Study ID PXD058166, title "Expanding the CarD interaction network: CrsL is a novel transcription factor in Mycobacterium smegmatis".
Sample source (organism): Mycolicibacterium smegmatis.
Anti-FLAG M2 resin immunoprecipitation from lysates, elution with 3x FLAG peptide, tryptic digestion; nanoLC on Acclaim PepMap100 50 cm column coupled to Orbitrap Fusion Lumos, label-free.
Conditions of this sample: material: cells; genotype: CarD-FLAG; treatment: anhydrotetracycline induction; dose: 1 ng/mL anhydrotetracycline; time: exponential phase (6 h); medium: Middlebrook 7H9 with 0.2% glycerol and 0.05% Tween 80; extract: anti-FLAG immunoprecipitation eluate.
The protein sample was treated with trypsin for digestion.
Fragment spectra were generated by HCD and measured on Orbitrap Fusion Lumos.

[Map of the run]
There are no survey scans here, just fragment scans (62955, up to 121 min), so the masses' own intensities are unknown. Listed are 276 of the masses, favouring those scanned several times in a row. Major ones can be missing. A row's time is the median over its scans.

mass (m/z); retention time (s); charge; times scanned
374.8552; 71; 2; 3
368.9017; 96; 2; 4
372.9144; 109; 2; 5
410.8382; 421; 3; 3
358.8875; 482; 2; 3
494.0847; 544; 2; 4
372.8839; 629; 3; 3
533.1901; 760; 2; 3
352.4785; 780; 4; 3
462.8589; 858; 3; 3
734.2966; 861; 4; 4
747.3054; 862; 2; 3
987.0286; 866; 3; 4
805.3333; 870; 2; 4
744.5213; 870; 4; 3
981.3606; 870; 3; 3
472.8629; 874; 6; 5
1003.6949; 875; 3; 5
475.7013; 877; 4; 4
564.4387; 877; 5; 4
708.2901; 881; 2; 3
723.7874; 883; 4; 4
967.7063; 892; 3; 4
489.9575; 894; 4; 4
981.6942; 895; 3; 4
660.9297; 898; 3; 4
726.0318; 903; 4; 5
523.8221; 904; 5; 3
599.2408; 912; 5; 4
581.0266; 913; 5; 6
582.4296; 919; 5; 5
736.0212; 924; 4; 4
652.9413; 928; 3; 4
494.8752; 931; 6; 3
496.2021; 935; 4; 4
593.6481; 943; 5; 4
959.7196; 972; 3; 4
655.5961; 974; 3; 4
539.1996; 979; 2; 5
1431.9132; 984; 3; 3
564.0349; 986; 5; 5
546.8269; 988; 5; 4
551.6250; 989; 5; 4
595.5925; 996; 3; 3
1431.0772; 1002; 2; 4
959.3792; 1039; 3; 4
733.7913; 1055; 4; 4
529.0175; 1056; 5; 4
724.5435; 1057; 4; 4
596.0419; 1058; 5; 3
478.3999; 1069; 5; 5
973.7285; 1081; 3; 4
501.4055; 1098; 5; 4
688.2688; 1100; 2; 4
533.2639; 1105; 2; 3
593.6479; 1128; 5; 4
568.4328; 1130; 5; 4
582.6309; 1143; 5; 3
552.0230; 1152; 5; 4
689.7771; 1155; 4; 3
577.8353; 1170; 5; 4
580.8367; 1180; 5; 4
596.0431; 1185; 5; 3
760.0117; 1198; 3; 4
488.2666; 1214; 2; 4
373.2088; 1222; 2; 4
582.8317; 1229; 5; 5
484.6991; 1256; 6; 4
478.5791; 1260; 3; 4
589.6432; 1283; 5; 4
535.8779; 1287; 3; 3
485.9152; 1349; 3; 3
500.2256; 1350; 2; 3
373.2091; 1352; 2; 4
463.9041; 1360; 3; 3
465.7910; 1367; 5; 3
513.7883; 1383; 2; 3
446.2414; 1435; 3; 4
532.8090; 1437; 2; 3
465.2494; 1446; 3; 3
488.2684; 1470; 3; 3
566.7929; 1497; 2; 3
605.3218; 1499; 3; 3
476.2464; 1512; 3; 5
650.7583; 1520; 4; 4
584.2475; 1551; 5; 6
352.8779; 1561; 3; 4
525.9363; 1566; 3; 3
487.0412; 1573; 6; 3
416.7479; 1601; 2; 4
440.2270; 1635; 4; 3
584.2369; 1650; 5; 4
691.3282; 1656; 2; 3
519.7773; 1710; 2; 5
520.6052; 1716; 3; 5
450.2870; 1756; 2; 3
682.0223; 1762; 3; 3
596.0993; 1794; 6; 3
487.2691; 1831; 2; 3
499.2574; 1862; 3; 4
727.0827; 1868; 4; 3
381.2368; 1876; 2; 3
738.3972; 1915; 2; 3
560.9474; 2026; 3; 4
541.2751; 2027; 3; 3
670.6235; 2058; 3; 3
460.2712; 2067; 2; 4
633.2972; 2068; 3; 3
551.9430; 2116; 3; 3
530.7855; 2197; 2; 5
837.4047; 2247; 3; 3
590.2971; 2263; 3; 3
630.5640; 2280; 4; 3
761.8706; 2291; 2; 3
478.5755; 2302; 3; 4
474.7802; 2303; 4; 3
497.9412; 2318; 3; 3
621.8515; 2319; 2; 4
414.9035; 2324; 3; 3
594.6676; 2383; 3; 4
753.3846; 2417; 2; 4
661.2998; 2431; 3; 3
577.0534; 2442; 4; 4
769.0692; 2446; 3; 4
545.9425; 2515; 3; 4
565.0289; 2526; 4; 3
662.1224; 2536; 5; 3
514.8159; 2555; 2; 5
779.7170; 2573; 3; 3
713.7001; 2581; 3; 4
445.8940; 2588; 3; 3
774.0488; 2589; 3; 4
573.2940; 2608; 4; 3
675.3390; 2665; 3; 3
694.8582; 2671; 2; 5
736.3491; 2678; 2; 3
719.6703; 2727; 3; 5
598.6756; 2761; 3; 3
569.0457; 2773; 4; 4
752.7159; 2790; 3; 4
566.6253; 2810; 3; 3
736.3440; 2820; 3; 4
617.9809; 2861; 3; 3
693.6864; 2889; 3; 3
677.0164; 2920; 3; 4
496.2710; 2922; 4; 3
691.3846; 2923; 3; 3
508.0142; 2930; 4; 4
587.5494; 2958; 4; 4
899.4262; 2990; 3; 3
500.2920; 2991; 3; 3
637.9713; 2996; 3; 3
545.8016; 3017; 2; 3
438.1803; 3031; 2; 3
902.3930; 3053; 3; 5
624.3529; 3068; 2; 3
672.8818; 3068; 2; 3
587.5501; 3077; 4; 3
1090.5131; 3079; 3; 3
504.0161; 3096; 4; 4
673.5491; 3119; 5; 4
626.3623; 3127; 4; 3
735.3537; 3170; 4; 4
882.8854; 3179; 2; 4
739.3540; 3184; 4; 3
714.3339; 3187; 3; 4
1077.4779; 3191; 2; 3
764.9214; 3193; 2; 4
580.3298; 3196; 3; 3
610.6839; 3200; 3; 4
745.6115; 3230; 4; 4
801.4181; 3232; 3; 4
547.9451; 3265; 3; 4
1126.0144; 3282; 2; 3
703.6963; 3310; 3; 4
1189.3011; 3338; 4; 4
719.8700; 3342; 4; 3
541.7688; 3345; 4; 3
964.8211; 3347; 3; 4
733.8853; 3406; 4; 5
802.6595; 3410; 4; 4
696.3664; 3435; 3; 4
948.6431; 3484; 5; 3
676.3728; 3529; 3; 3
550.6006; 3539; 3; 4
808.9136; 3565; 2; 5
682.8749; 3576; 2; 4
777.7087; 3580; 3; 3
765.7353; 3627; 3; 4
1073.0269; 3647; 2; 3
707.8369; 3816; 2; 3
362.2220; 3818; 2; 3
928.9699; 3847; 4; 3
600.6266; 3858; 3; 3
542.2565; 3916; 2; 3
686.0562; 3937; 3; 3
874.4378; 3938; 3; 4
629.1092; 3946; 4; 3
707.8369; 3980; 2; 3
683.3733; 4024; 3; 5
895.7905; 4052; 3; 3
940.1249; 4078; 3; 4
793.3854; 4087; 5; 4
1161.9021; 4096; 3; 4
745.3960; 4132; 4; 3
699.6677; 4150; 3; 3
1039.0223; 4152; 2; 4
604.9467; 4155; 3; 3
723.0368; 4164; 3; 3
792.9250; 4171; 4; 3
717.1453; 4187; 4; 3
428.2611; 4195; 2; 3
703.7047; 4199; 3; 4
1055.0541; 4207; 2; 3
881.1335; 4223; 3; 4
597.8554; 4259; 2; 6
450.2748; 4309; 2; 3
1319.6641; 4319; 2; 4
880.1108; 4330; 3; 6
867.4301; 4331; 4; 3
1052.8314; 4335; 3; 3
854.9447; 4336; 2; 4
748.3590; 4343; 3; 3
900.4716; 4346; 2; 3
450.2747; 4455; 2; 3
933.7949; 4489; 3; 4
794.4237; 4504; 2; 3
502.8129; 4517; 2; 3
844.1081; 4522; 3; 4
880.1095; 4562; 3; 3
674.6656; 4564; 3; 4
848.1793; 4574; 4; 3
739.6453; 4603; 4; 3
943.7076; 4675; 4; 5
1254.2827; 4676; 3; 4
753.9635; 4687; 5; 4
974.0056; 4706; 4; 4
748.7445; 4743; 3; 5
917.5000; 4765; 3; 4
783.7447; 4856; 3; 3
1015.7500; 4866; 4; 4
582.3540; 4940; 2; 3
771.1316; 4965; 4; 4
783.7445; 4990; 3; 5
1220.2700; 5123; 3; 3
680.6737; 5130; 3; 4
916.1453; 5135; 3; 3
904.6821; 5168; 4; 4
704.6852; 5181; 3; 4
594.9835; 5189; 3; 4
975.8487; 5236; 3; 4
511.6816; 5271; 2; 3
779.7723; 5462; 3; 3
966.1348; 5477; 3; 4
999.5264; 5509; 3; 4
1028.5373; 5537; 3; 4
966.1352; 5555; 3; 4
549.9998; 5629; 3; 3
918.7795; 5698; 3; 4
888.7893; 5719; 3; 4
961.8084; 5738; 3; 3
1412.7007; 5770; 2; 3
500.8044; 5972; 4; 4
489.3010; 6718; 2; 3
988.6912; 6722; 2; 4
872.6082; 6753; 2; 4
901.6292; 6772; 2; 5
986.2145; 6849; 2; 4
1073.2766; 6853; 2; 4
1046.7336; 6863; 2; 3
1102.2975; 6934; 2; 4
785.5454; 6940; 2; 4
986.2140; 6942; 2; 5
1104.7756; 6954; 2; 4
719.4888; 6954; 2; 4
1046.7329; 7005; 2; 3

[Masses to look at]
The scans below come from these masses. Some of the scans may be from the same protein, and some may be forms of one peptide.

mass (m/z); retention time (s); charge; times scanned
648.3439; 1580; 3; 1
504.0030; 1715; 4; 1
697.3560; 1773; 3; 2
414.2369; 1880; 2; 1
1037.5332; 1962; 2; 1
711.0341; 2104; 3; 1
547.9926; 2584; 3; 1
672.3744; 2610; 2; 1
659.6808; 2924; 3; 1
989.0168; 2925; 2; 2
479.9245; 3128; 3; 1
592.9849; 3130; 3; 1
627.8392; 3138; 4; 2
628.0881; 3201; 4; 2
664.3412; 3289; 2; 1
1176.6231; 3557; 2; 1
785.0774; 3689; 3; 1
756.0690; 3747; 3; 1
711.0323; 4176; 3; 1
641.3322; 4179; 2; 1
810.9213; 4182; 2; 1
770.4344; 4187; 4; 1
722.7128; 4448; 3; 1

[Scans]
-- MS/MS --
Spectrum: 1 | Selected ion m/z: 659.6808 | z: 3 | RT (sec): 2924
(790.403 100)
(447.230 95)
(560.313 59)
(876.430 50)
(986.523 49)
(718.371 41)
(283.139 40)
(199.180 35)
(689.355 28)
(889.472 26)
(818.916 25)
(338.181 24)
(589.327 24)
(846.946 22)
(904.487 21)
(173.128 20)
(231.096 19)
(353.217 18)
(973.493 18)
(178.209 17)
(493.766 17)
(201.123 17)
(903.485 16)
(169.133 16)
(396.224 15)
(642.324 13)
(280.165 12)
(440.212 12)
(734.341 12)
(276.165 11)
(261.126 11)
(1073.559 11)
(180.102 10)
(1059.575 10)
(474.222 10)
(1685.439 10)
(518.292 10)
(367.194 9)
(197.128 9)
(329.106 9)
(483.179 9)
Candidate: LGVTIYEQSPVTEISQGR
Confidence: 90%
Other candidates: -
From: FAD dependent oxidoreductase (MSMEI_6299, I7FN36)
Peak assignments:
internal PV-CO 169.133
internal VT-CO 173.128
internal PV 197.128
internal VT 201.123
internal TE 231.096
b4-H2O 353.217
y4 447.230
y9²⁺ 493.766
y5 560.313
y6 689.355
y7 790.403
y8 889.472
b9-H2O 973.493
y9 986.523
y10 1073.559

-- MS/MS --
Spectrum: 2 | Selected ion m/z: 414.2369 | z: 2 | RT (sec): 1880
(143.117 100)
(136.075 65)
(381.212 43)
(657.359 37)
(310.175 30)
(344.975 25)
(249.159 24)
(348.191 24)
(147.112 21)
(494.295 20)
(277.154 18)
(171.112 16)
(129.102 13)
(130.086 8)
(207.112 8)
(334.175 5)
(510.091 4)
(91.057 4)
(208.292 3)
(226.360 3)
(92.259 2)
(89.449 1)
Candidate: GLYIAYK
Confidence: 99%
Other candidates: -
From: FAD dependent oxidoreductase (MSMEI_6299, I7FN36)
Peak assignments:
y1-H2O 129.102
y1-NH3 130.086
Y immonium 136.075
a2 143.117
y1 147.112
b2 171.112
internal LY-CO 249.159
internal LY 277.154
y2 310.175
b3 334.175
internal YIA 348.191
y3 381.212
y4 494.295
y5 657.359

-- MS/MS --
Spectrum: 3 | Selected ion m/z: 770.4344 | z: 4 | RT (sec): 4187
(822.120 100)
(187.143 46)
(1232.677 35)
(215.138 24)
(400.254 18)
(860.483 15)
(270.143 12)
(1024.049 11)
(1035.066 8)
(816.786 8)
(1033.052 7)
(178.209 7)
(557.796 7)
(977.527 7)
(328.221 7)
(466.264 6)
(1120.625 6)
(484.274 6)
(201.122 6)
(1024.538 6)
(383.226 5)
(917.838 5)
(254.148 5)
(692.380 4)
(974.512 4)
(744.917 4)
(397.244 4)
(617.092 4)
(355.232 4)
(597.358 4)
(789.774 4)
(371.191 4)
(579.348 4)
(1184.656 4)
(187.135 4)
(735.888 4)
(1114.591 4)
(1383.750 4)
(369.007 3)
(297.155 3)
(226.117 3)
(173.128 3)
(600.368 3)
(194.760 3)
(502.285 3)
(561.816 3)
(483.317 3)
Candidate: TLLSSIPGAAVTSIRIDGVLHEFTTVPGVK
Confidence: 90%
Other candidates: -
From: DNA-directed RNA polymerase subunit alpha (rpoA, A0QSL8)
Peak assignments:
internal LS-CO 173.128
a2 187.143
internal LS 201.122
b2 215.138
internal PGA 226.117
internal VPG 254.148
internal PGAA 297.155
b3 328.221
y4-NH3 383.226
b4-H2O 397.244
y4 400.254
b5-H2O 484.274
b5 502.285
y10²⁺ 557.796
b6-H2O 597.358
y6 600.368
y13²⁺ 692.380
y23³⁺ 789.774
y24³⁺ 822.120
y27³⁺ 917.838
y9 977.527
y19²⁺ 1035.066
y10 1114.591
y24²⁺ 1232.677
y13 1383.750

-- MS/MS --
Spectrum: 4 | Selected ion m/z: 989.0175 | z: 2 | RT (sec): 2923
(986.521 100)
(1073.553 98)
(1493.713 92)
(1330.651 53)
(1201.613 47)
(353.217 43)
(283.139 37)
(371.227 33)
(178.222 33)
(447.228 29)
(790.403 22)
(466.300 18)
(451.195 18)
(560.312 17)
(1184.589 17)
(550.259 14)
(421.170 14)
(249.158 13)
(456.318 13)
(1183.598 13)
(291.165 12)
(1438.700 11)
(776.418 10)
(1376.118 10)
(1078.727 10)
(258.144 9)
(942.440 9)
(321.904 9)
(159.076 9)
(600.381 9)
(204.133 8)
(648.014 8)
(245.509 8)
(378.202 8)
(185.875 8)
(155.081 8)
The same neutral mass as scan 1, at another charge and at about the same time. Shared peaks include scan 1's y4, y5, y7, y9 and y10.
Candidate: LGVTIYEQSPVTEISQGR
Confidence: 99%
Other candidates: -
From: FAD dependent oxidoreductase (MSMEI_6299, I7FN36)
Peak assignments:
internal GVT 258.144
b4-H2O 353.217
b4 371.227
internal TIY 378.202
internal YEQ 421.170
y4 447.228
b5-H2O 466.300
y5 560.312
b7 776.418
y7 790.403
y9 986.521
y10 1073.553
y11-H2O 1183.598
y11-NH3 1184.589
y11 1201.613
y12 1330.651
y13 1493.713

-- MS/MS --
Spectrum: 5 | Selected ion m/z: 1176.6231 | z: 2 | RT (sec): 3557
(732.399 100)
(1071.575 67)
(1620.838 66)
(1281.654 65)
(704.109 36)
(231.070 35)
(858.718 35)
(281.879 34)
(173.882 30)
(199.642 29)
Candidate: SRFVIEPLEPGFGYTLGNSLR
Confidence: 60%
Other candidates: -
From: DNA-directed RNA polymerase subunit alpha (rpoA, A0QSL8), if the peptide is right
Peak assignments:
b6 732.399
b9 1071.575
y12 1281.654
y15 1620.838

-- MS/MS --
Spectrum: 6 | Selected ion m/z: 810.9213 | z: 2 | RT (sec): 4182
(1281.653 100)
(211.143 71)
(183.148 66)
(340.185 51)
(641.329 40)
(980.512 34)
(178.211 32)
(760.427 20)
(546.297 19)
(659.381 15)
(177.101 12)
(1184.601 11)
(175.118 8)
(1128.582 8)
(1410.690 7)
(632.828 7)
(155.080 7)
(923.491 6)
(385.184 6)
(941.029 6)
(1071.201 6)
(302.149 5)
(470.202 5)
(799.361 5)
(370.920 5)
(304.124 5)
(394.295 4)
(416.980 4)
Candidate: PLEPGFGYTLGNSLR
Confidence: 99%
Other candidates: -
From: DNA-directed RNA polymerase subunit alpha (rpoA, A0QSL8)
Peak assignments:
internal PG 155.080
y1 175.118
a2 183.148
b2 211.143
internal PGF 302.149
b3 340.185
y5 546.297
b6 641.329
y6 659.381
y7 760.427
y8 923.491
y9 980.512
y11 1184.601
y12 1281.653
y13 1410.690

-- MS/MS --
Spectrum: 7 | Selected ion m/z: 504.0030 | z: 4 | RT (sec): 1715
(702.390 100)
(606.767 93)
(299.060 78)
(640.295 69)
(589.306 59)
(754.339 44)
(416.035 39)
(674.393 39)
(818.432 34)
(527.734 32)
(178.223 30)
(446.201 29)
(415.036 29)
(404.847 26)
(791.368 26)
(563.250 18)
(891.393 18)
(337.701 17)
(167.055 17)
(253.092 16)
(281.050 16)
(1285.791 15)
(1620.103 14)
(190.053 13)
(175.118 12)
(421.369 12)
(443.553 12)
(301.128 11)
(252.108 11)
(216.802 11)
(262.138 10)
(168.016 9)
Candidate: IRFDGLVSAYHNPHC(cam)AR
Confidence: 99%
Other candidates: -
From: FAD dependent oxidoreductase (MSMEI_6299, I7FN36)
Peak assignments:
y1 175.118
internal HN 252.108
internal YH 301.128
y10³⁺ 404.847
y7²⁺ 446.201
y8²⁺ 527.734
y9²⁺ 563.250
b5 589.306
y10²⁺ 606.767
y5 640.295
a6 674.393
b6 702.390
y6 754.339
y7 891.393

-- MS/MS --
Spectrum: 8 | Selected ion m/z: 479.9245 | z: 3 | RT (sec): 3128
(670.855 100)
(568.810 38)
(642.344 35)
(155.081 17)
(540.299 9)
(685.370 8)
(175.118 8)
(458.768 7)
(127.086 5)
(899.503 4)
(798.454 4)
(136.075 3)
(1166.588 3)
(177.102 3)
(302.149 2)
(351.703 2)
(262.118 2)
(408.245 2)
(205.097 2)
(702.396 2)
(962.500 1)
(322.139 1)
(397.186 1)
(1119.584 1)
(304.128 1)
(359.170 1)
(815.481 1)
Candidate: PGFGYTLGNSLRR
Confidence: 99%
Other candidates: -
From: DNA-directed RNA polymerase subunit alpha (rpoA, A0QSL8)
Peak assignments:
a2 127.086
Y immonium 136.075
b2 155.081
y1 175.118
internal GF-CO 177.102
internal GF 205.097
internal GFG 262.118
b3 302.149
internal GYT-H2O 304.128
internal GYT 322.139
y6²⁺ 351.703
b4 359.170
y7²⁺ 408.245
y8²⁺ 458.768
y9²⁺ 540.299
y10²⁺ 568.810
y11²⁺ 642.344
y12²⁺ 670.855
y6-NH3 685.370
y6 702.396
y7-NH3 798.454
y7 815.481
y8-NH3 899.503
y10-NH3 1119.584

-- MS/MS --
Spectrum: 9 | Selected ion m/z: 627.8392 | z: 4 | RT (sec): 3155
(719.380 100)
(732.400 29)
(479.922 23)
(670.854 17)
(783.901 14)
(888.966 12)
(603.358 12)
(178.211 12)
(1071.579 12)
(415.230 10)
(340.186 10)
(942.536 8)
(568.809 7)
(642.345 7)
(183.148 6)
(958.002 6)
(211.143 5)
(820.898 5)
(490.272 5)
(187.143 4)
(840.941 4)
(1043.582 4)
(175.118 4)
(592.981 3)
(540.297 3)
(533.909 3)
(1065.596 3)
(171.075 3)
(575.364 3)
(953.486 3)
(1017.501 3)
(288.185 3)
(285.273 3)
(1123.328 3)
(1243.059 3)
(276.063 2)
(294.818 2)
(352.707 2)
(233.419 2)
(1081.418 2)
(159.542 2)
Against scan 8, this peptide measures about 1070.58 Da heavier. The peaks in common include scan 8's y1, y9²⁺, y10²⁺, y11²⁺ and y12²⁺.
Candidate: SRFVIEPLEPGFGYTLGNSLRR
Confidence: 99%
Other candidates: -
From: DNA-directed RNA polymerase subunit alpha (rpoA, A0QSL8)
Peak assignments:
y1 175.118
internal PL-CO 183.148
internal PL 211.143
internal IEP 340.186
b7²⁺ 415.230
y13³⁺ 479.922
b4 490.272
y9²⁺ 540.297
y10²⁺ 568.809
a5 575.364
y16³⁺ 592.981
b5 603.358
y11²⁺ 642.345
y12²⁺ 670.854
y13²⁺ 719.380
b6 732.400
y14²⁺ 783.901
y16²⁺ 888.966
b8 942.536
y17²⁺ 953.486
a9 1043.582
b9 1071.579

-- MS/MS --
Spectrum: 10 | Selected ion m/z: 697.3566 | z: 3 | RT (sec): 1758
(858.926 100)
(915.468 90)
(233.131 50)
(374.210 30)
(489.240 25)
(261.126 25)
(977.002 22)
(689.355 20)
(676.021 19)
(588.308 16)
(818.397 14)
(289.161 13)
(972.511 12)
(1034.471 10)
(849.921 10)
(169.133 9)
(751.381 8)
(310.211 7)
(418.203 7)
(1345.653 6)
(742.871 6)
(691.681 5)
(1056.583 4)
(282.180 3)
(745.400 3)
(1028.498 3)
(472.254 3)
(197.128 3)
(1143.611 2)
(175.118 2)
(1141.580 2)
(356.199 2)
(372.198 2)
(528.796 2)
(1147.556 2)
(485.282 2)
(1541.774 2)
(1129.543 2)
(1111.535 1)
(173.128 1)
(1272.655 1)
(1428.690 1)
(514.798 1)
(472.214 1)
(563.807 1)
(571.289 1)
Candidate: M(ox)LISQRPTLSEETVAENR
Confidence: 99%
Other candidates: -
From: DNA-directed RNA polymerase subunit alpha (rpoA, A0QSL8)
Peak assignments:
y1 175.118
b2-CH4SO 197.128
a2 233.131
b2 261.126
y2 289.161
b3-CH4SO 310.211
b3-H2O 356.199
internal SQR 372.198
b3 374.210
y3 418.203
y4-NH3 472.214
b8²⁺ 472.254
internal ISQR 485.282
y4 489.240
b9²⁺ 528.796
b5-H2O 571.289
y5 588.308
prec-CH4SO³⁺ 676.021
y6 689.355
prec-NH3³⁺ 691.681
b13-H2O²⁺ 742.871
b6 745.400
y13²⁺ 751.381
y7 818.397
y15-H2O²⁺ 849.921
y15²⁺ 858.926
y16²⁺ 915.468
y9 1034.471
b9 1056.583
y10-H2O 1129.543
b10 1143.611
y10 1147.556
b11 1272.655
y12 1345.653

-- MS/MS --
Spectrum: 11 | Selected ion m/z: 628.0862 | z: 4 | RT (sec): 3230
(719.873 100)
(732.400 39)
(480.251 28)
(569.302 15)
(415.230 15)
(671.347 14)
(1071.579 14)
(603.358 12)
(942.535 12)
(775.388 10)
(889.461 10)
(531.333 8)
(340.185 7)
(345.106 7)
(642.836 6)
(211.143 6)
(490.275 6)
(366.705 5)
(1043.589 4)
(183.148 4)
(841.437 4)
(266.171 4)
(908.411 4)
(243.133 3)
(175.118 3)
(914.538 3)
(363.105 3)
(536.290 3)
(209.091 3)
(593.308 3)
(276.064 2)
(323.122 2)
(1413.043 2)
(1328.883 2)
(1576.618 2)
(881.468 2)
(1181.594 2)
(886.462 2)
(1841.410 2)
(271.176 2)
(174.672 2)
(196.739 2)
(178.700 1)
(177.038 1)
Against scan 9, the neutral mass is about 0.99 Da heavier. The peaks in common include that scan's b4, b5, b6, b7²⁺, b8, b9 and y1. Shifted by that mass, divided by the ion's charge: that scan's y10²⁺ to 569.302, y11²⁺ to 642.836, y12²⁺ to 671.347, y13²⁺ to 719.873, y13³⁺ to 480.251.
Candidate: SRFVIEPLEPGFGYTLGN(deam)SLRR
Confidence: 95%
Other candidates: -
From: DNA-directed RNA polymerase subunit alpha (rpoA, A0QSL8)
Peak assignments:
y1 175.118
internal PL-CO 183.148
internal PL 211.143
internal IE 243.133
y4²⁺ 266.171
internal IEP 340.185
b6²⁺ 366.705
b7²⁺ 415.230
y13³⁺ 480.251
b4 490.275
y4 531.333
b9²⁺ 536.290
y10²⁺ 569.302
y16³⁺ 593.308
b5 603.358
y11²⁺ 642.836
y12²⁺ 671.347
y13²⁺ 719.873
b6 732.400
y14-H2O²⁺ 775.388
y16²⁺ 889.461
a8 914.538
b8 942.535
a9 1043.589
b9 1071.579

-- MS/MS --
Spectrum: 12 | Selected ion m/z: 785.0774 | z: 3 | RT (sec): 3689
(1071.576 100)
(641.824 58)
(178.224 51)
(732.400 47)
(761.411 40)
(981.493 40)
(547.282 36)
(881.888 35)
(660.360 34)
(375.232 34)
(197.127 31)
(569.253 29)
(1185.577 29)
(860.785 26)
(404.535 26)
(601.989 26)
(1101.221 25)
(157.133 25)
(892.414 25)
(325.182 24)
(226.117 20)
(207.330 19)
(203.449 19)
Against scan 11, the neutral mass is about 156.11 Da lighter. Recurring here: scan 11's b6 and b9. Shifted by that mass, divided by the ion's charge: that scan's y4 to 375.232 (y3 here), y13²⁺ to 641.824 (y12²⁺ here).
Candidate: SRFVIEPLEPGFGYTLGN(deam)SLR
Confidence: 90%
Other candidates: -
From: DNA-directed RNA polymerase subunit alpha (rpoA, A0QSL8)
Peak assignments:
y3 375.232
y5 547.282
y12²⁺ 641.824
y6 660.360
b6 732.400
y7 761.411
y9 981.493
b9 1071.576
y11 1185.577

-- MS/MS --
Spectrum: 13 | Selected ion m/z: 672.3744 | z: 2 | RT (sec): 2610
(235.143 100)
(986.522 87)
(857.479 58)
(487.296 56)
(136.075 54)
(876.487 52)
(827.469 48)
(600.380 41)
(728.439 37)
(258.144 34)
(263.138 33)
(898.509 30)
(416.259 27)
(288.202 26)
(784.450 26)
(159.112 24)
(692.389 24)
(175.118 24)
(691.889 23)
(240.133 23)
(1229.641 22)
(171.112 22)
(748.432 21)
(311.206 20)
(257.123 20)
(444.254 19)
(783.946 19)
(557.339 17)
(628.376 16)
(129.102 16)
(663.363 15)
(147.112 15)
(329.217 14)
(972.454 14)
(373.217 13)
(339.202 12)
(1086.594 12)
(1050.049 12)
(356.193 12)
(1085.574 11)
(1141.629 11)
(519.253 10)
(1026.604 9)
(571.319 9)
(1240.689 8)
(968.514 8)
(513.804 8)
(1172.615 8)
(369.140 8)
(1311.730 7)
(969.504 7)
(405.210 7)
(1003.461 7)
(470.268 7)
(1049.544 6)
Candidate: no reliable match
Seems to contain ions of: YVGQAIAAVDKAGAAALAPTR (3+, m/z 672.04): y1 175.118, b2 263.138, y3 373.217, y4 444.254, b5 519.253, y5 557.339, y6 628.376, y9 827.469, y10 898.509, y11 1026.604, y12 1141.629, y14 1311.730

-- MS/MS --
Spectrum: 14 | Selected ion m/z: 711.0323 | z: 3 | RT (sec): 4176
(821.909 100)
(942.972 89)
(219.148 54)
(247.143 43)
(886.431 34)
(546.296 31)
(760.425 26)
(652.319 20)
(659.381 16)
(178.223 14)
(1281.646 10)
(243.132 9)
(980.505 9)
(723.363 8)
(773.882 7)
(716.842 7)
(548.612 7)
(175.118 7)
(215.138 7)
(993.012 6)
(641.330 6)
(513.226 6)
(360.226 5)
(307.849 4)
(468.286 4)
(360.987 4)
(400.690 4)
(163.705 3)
Against scan 6, this peptide measures about 510.25 Da heavier. The peaks in common include that scan's y1, y5, y6, y7, y9 and y12.
Candidate: FVIEPLEPGFGYTLGNSLR plus a sodium ion in place of a proton (+21.982 Da), site not determined
Confidence: 90%
Other candidates: -
From: DNA-directed RNA polymerase subunit alpha (rpoA, A0QSL8)
Peak assignments:
y1 175.118
internal TL 215.138
a2 219.148
internal IE 243.132
b2 247.143
b3 360.226
y5 546.296
y12²⁺ 641.330
y6 659.381
y13²⁺ 716.842
y7 760.425
y15²⁺ 821.909
y16²⁺ 886.431
y17²⁺ 942.972
y9 980.505
y12 1281.646

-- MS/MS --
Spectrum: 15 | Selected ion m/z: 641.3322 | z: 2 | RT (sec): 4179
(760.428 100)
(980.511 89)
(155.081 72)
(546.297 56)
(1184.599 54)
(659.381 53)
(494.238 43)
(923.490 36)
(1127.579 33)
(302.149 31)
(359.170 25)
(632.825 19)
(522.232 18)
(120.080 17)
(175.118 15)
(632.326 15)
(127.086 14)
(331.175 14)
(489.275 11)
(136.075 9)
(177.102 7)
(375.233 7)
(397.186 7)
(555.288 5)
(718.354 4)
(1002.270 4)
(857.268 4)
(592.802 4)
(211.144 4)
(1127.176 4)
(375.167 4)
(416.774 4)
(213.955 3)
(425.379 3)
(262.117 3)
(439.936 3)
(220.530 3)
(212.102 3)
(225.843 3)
Against scan 8, the neutral mass is about 156.10 Da lighter. The peaks in common include that scan's b2, b3, b4 and y1. Shifted by that mass, divided by the ion's charge: that scan's y6 to 546.297 (y5 here), y7 to 659.381 (y6 here), y12²⁺ to 592.802 (y11²⁺ here).
Candidate: PGFGYTLGNSLR
Confidence: 99%
Other candidates: -
From: DNA-directed RNA polymerase subunit alpha (rpoA, A0QSL8)
Peak assignments:
F immonium 120.080
a2 127.086
Y immonium 136.075
b2 155.081
y1 175.118
internal GFG 262.117
b3 302.149
a4 331.175
b4 359.170
y3 375.233
y4 489.275
a5 494.238
b5 522.232
y5 546.297
y10-H2O²⁺ 555.288
y11²⁺ 592.802
prec-H2O²⁺ 632.326
prec-H2O²⁺+i 632.825
y6 659.381
b7-H2O 718.354
y7 760.428
y8 923.490
y9 980.511
y10 1127.579
y11 1184.599

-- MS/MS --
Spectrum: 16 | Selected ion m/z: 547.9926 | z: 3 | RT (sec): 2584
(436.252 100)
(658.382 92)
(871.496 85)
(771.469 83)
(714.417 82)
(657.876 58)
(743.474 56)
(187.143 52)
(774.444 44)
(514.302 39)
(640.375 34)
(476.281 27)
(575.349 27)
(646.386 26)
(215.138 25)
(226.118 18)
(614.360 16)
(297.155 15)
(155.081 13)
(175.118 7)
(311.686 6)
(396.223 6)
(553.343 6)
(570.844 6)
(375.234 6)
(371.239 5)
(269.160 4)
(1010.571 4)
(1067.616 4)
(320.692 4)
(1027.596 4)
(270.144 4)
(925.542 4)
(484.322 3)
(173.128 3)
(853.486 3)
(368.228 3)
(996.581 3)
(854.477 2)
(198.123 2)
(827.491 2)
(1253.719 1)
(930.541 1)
Candidate: RTLLSSIPGAAVTSIR
Confidence: 99%
Other candidates: -
From: DNA-directed RNA polymerase subunit alpha (rpoA, A0QSL8)
Peak assignments:
internal PG 155.081
y1 175.118
internal TL-CO 187.143
internal TL 215.138
internal PGA 226.118
internal PGAA 297.155
b6-H2O²⁺ 320.692
b3 371.239
y3 375.234
internal PGAAV 396.223
y9²⁺ 436.252
y4 476.281
b4 484.322
b5-H2O 553.343
y5 575.349
b6-H2O 640.375
y6 646.386
b6 658.382
a7 743.474
b7 771.469
y8 774.444
y9-H2O 853.486
y9-NH3 854.477
y9 871.496
b9 925.542
b10 996.581
b11 1067.616
y13-H2O 1253.719

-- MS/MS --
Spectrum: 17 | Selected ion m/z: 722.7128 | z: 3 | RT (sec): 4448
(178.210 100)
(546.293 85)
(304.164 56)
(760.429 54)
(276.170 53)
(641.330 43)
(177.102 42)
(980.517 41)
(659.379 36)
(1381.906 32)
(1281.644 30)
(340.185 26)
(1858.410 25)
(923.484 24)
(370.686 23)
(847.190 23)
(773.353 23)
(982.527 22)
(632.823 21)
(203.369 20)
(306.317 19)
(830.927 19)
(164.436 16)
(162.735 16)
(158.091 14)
Candidate: (cam)-FVIEPLEPGFGYTLGNSLR
Confidence: 35%
Other candidates: -
From: DNA-directed RNA polymerase subunit alpha (rpoA, A0QSL8), if the peptide is right
Peak assignments:
y1-NH3 158.091
a1 177.102
a2 276.170
b2 304.164
internal IEP 340.185
b4 546.293
y12-NH3²⁺ 632.823
y12²⁺ 641.330
y6 659.379
y7 760.429
y8 923.484
y9 980.517
b8 982.527
y12 1281.644

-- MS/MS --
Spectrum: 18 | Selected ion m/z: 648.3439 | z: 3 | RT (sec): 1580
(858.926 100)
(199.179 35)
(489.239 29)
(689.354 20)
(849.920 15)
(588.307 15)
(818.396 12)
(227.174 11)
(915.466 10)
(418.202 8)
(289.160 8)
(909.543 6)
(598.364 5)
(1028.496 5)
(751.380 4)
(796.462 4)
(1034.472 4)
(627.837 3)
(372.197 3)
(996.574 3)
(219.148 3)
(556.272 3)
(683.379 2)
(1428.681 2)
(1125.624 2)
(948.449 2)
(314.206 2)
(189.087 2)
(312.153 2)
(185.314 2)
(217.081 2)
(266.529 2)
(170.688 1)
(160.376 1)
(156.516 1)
Compared with scan 10, this peptide measures about 147.04 Da lighter. Shared peaks include scan 10's y4, y5, y6, y7, y9, y13²⁺, y15²⁺ and y16²⁺. Moved by the same mass: scan 10's b3 to 227.174 (b2 here), b6 to 598.364 (b5 here), b9 to 909.543 (b8 here), b10 to 996.574 (b9 here), b11 to 1125.624 (b10 here).
Candidate: LISQRPTLSEETVAENR
Confidence: 99%
Other candidates: -
From: DNA-directed RNA polymerase subunit alpha (rpoA, A0QSL8)
Peak assignments:
internal SE-CO 189.087
a2 199.179
internal SE 217.081
b2 227.174
y2 289.160
b3 314.206
internal SQR 372.197
y3 418.202
y4 489.239
y5 588.307
b5 598.364
b11²⁺ 627.837
y6 689.354
y13²⁺ 751.380
b7 796.462
y7 818.396
y15-H2O²⁺ 849.920
y15²⁺ 858.926
b8 909.543
y16²⁺ 915.466
b9 996.574
y9 1034.472
b10 1125.624

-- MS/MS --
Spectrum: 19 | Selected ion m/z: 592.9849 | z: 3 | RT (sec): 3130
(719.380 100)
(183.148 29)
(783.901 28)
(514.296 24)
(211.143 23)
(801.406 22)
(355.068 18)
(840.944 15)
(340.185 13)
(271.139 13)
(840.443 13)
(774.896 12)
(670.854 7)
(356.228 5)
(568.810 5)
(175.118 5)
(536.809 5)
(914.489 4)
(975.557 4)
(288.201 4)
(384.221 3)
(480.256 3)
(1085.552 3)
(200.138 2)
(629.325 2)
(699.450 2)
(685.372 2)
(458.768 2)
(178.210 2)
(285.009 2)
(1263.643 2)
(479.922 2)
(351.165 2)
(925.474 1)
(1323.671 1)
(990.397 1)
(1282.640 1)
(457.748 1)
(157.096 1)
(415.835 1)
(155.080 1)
Against scan 6, this peptide measures about 156.10 Da heavier. Recurring here: that scan's b2, b3 and y1.
Candidate: PLEPGFGYTLGNSLRR
Confidence: 90%
Other candidates: -
From: DNA-directed RNA polymerase subunit alpha (rpoA, A0QSL8)
Peak assignments:
internal PG 155.080
y1 175.118
a2 183.148
b2 211.143
b3 340.185
y8²⁺ 458.768
y13³⁺ 479.922
y10²⁺ 568.810
y12²⁺ 670.854
y6-NH3 685.372
y13²⁺ 719.380
y14-H2O²⁺ 774.896
y14²⁺ 783.901
y15²⁺ 840.443
y15²⁺+i 840.944
y12-NH3 1323.671

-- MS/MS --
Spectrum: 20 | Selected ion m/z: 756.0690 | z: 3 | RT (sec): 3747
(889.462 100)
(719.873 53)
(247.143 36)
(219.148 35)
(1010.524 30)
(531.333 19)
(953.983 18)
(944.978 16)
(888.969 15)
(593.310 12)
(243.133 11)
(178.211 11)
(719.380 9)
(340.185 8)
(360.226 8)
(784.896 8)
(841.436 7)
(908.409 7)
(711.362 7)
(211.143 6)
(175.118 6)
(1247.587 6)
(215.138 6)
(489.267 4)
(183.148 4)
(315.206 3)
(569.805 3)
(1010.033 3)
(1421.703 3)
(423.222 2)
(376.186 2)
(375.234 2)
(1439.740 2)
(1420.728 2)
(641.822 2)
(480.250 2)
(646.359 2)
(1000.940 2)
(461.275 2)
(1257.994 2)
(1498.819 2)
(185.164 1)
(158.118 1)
Compared with scan 11, this peptide measures about 243.13 Da lighter. Recurring here: scan 11's y1, y4, y13²⁺ and y16²⁺. Shifted by that mass: that scan's b4 to 247.143 (b2 here), b5 to 360.226 (b3 here), b6 to 489.267 (b4 here).
Candidate: FVIEPLEPGFGYTLGN(deam)SLRR
Confidence: 90%
Other candidates: -
From: DNA-directed RNA polymerase subunit alpha (rpoA, A0QSL8)
Peak assignments:
y1 175.118
internal PL-CO 183.148
internal PL 211.143
internal TL 215.138
a2 219.148
internal IE 243.133
b2 247.143
internal IEP 340.185
b3 360.226
a4 461.275
b4 489.267
y4 531.333
y5 646.359
y13-NH3²⁺ 711.362
y13²⁺ 719.873
y16²⁺ 889.462
y17-H2O²⁺ 944.978
y17²⁺ 953.983
y18²⁺ 1010.524
y13-H2O 1420.728
y13-NH3 1421.703

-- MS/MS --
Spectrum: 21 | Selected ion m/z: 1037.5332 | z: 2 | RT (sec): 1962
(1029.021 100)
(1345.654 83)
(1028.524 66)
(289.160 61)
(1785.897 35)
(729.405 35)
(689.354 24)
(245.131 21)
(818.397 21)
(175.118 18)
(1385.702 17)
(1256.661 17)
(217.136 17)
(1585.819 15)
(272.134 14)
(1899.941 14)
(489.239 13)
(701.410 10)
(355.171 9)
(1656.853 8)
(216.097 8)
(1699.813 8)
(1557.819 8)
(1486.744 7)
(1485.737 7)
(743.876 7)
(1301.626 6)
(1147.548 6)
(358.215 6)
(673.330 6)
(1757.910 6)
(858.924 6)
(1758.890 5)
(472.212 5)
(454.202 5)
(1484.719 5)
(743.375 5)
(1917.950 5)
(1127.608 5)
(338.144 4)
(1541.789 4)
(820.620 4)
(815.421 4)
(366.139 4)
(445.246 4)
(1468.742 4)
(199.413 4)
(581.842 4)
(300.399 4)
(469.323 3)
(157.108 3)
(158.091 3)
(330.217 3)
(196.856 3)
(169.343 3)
Relative to scan 10, the neutral mass is about 16.00 Da lighter. Recurring here: that scan's y1, y2, y4, y6, y7, y10, y12 and y15²⁺. Shifted by that mass: that scan's b2 to 245.131, b3 to 358.215, b6 to 729.405, b10 to 1127.608, b11 to 1256.661.
Candidate: MLISQRPTLSEETVAENR
Confidence: 99%
Other candidates: -
From: DNA-directed RNA polymerase subunit alpha (rpoA, A0QSL8)
Peak assignments:
y1-H2O 157.108
y1-NH3 158.091
y1 175.118
internal SQ 216.097
a2 217.136
b2 245.131
y2-NH3 272.134
y2 289.160
a3 330.217
b3 358.215
b4 445.246
y4-NH3 472.212
y4 489.239
y12²⁺ 673.330
y6 689.354
a6 701.410
b6 729.405
b13²⁺ 743.876
y7 818.397
y15²⁺ 858.924
prec-H2O²⁺ 1028.524
prec-NH3²⁺ 1029.021
b10 1127.608
y10 1147.548
b11 1256.661
y12 1345.654
b12 1385.702
b13-H2O 1468.742
y13-NH3 1484.719
b13 1486.744
a14 1557.819
b14 1585.819
b15 1656.853
y15-NH3 1699.813
a16 1757.910
b16 1785.897
b17 1899.941

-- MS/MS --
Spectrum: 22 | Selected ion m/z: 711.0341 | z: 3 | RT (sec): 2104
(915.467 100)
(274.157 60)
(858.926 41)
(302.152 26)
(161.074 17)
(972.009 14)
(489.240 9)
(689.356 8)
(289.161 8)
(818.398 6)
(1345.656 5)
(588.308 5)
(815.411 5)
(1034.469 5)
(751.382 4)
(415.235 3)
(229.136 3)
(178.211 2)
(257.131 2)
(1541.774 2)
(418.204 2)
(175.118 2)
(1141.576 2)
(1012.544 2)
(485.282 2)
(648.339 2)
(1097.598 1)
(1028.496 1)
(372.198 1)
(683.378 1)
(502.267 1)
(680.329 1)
Relative to scan 21, this peptide measures about 57.03 Da heavier. Shared peaks include scan 21's y1, y2, y4, y6, y7, y12 and y15²⁺. Shifted by that mass: that scan's b2 to 302.152, b3 to 415.235, b4 to 502.267.
Candidate: (cam)-MLISQRPTLSEETVAENR
Confidence: 85%
Other candidates: -
From: DNA-directed RNA polymerase subunit alpha (rpoA, A0QSL8)
Peak assignments:
a1 161.074
y1 175.118
a2 274.157
y2 289.161
b2 302.152
internal SQR 372.198
b3 415.235
y3 418.204
internal ISQR 485.282
y4 489.240
b4 502.267
y5 588.308
b11-H2O²⁺ 648.339
y6 689.356
y13²⁺ 751.382
y14²⁺ 815.411
y7 818.398
y15²⁺ 858.926
y16²⁺ 915.467
y17²⁺ 972.009
y9 1034.469
y12 1345.656

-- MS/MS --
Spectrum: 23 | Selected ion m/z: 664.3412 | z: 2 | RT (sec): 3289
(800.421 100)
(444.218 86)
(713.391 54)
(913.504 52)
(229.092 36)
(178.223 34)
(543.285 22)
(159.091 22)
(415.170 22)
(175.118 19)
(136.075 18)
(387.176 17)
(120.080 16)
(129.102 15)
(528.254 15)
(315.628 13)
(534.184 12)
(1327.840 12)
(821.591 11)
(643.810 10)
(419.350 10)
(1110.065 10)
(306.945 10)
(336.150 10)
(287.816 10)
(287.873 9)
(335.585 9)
Candidate: NGGWLSGLVPGDR
Confidence: 99%
Other candidates: -
From: FAD dependent oxidoreductase (MSMEI_6299, I7FN36)
Peak assignments:
W immonium 159.091
y1 175.118
b3 229.092
a4 387.176
b4 415.170
y4 444.218
b5 528.254
y5 543.285
y7 713.391
y8 800.421
y9 913.504

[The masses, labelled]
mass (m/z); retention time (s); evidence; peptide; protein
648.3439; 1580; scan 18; LISQRPTLSEETVAENR; rpoA
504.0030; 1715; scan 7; IRFDGLVSAYHNPHC(cam)AR; FAD dependent oxidoreductase (I7FN36)
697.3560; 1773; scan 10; M(ox)LISQRPTLSEETVAENR; rpoA
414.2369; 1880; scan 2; GLYIAYK; FAD dependent oxidoreductase (I7FN36)
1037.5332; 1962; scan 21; MLISQRPTLSEETVAENR; rpoA
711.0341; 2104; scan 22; (cam)-MLISQRPTLSEETVAENR; rpoA
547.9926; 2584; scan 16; RTLLSSIPGAAVTSIR; rpoA
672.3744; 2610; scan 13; not assigned; -
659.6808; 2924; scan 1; LGVTIYEQSPVTEISQGR; FAD dependent oxidoreductase (I7FN36)
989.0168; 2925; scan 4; LGVTIYEQSPVTEISQGR; FAD dependent oxidoreductase (I7FN36)
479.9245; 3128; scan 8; PGFGYTLGNSLRR; rpoA
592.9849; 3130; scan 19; PLEPGFGYTLGNSLRR; rpoA
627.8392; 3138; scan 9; SRFVIEPLEPGFGYTLGNSLRR; rpoA
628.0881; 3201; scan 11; SRFVIEPLEPGFGYTLGN(deam)SLRR; rpoA
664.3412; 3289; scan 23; NGGWLSGLVPGDR; FAD dependent oxidoreductase (I7FN36)
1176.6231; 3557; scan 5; SRFVIEPLEPGFGYTLGNSLR (uncertain); rpoA, if the peptide is right
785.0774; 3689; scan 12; SRFVIEPLEPGFGYTLGN(deam)SLR; rpoA
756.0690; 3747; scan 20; FVIEPLEPGFGYTLGN(deam)SLRR; rpoA
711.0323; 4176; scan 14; FVIEPLEPGFGYTLGNSLR, carrying a sodium ion in place of a proton (+21.982 Da) at an undetermined site; rpoA
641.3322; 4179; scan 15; PGFGYTLGNSLR; rpoA
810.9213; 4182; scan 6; PLEPGFGYTLGNSLR; rpoA
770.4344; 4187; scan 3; TLLSSIPGAAVTSIRIDGVLHEFTTVPGVK; rpoA
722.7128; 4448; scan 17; (cam)-FVIEPLEPGFGYTLGNSLR (only a guess); rpoA, if the peptide is right

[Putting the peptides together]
- Scans 1, 2, 4, 7 and 23: 4 peptides of FAD dependent oxidoreductase (MSMEI_6299, I7FN36). These scans cover residues 72-84, 167-183, 200-217 and 423-429 of its 457 residues.
- Scans 3, 6, 8, 9, 10, 11, 12, 14, 15, 16, 18, 19, 20, 21 and 22: 12 peptides of DNA-directed RNA polymerase subunit alpha (rpoA, A0QSL8). These scans cover residues 1-70 of its 350 residues. Scans 5 and 17 may belong here too.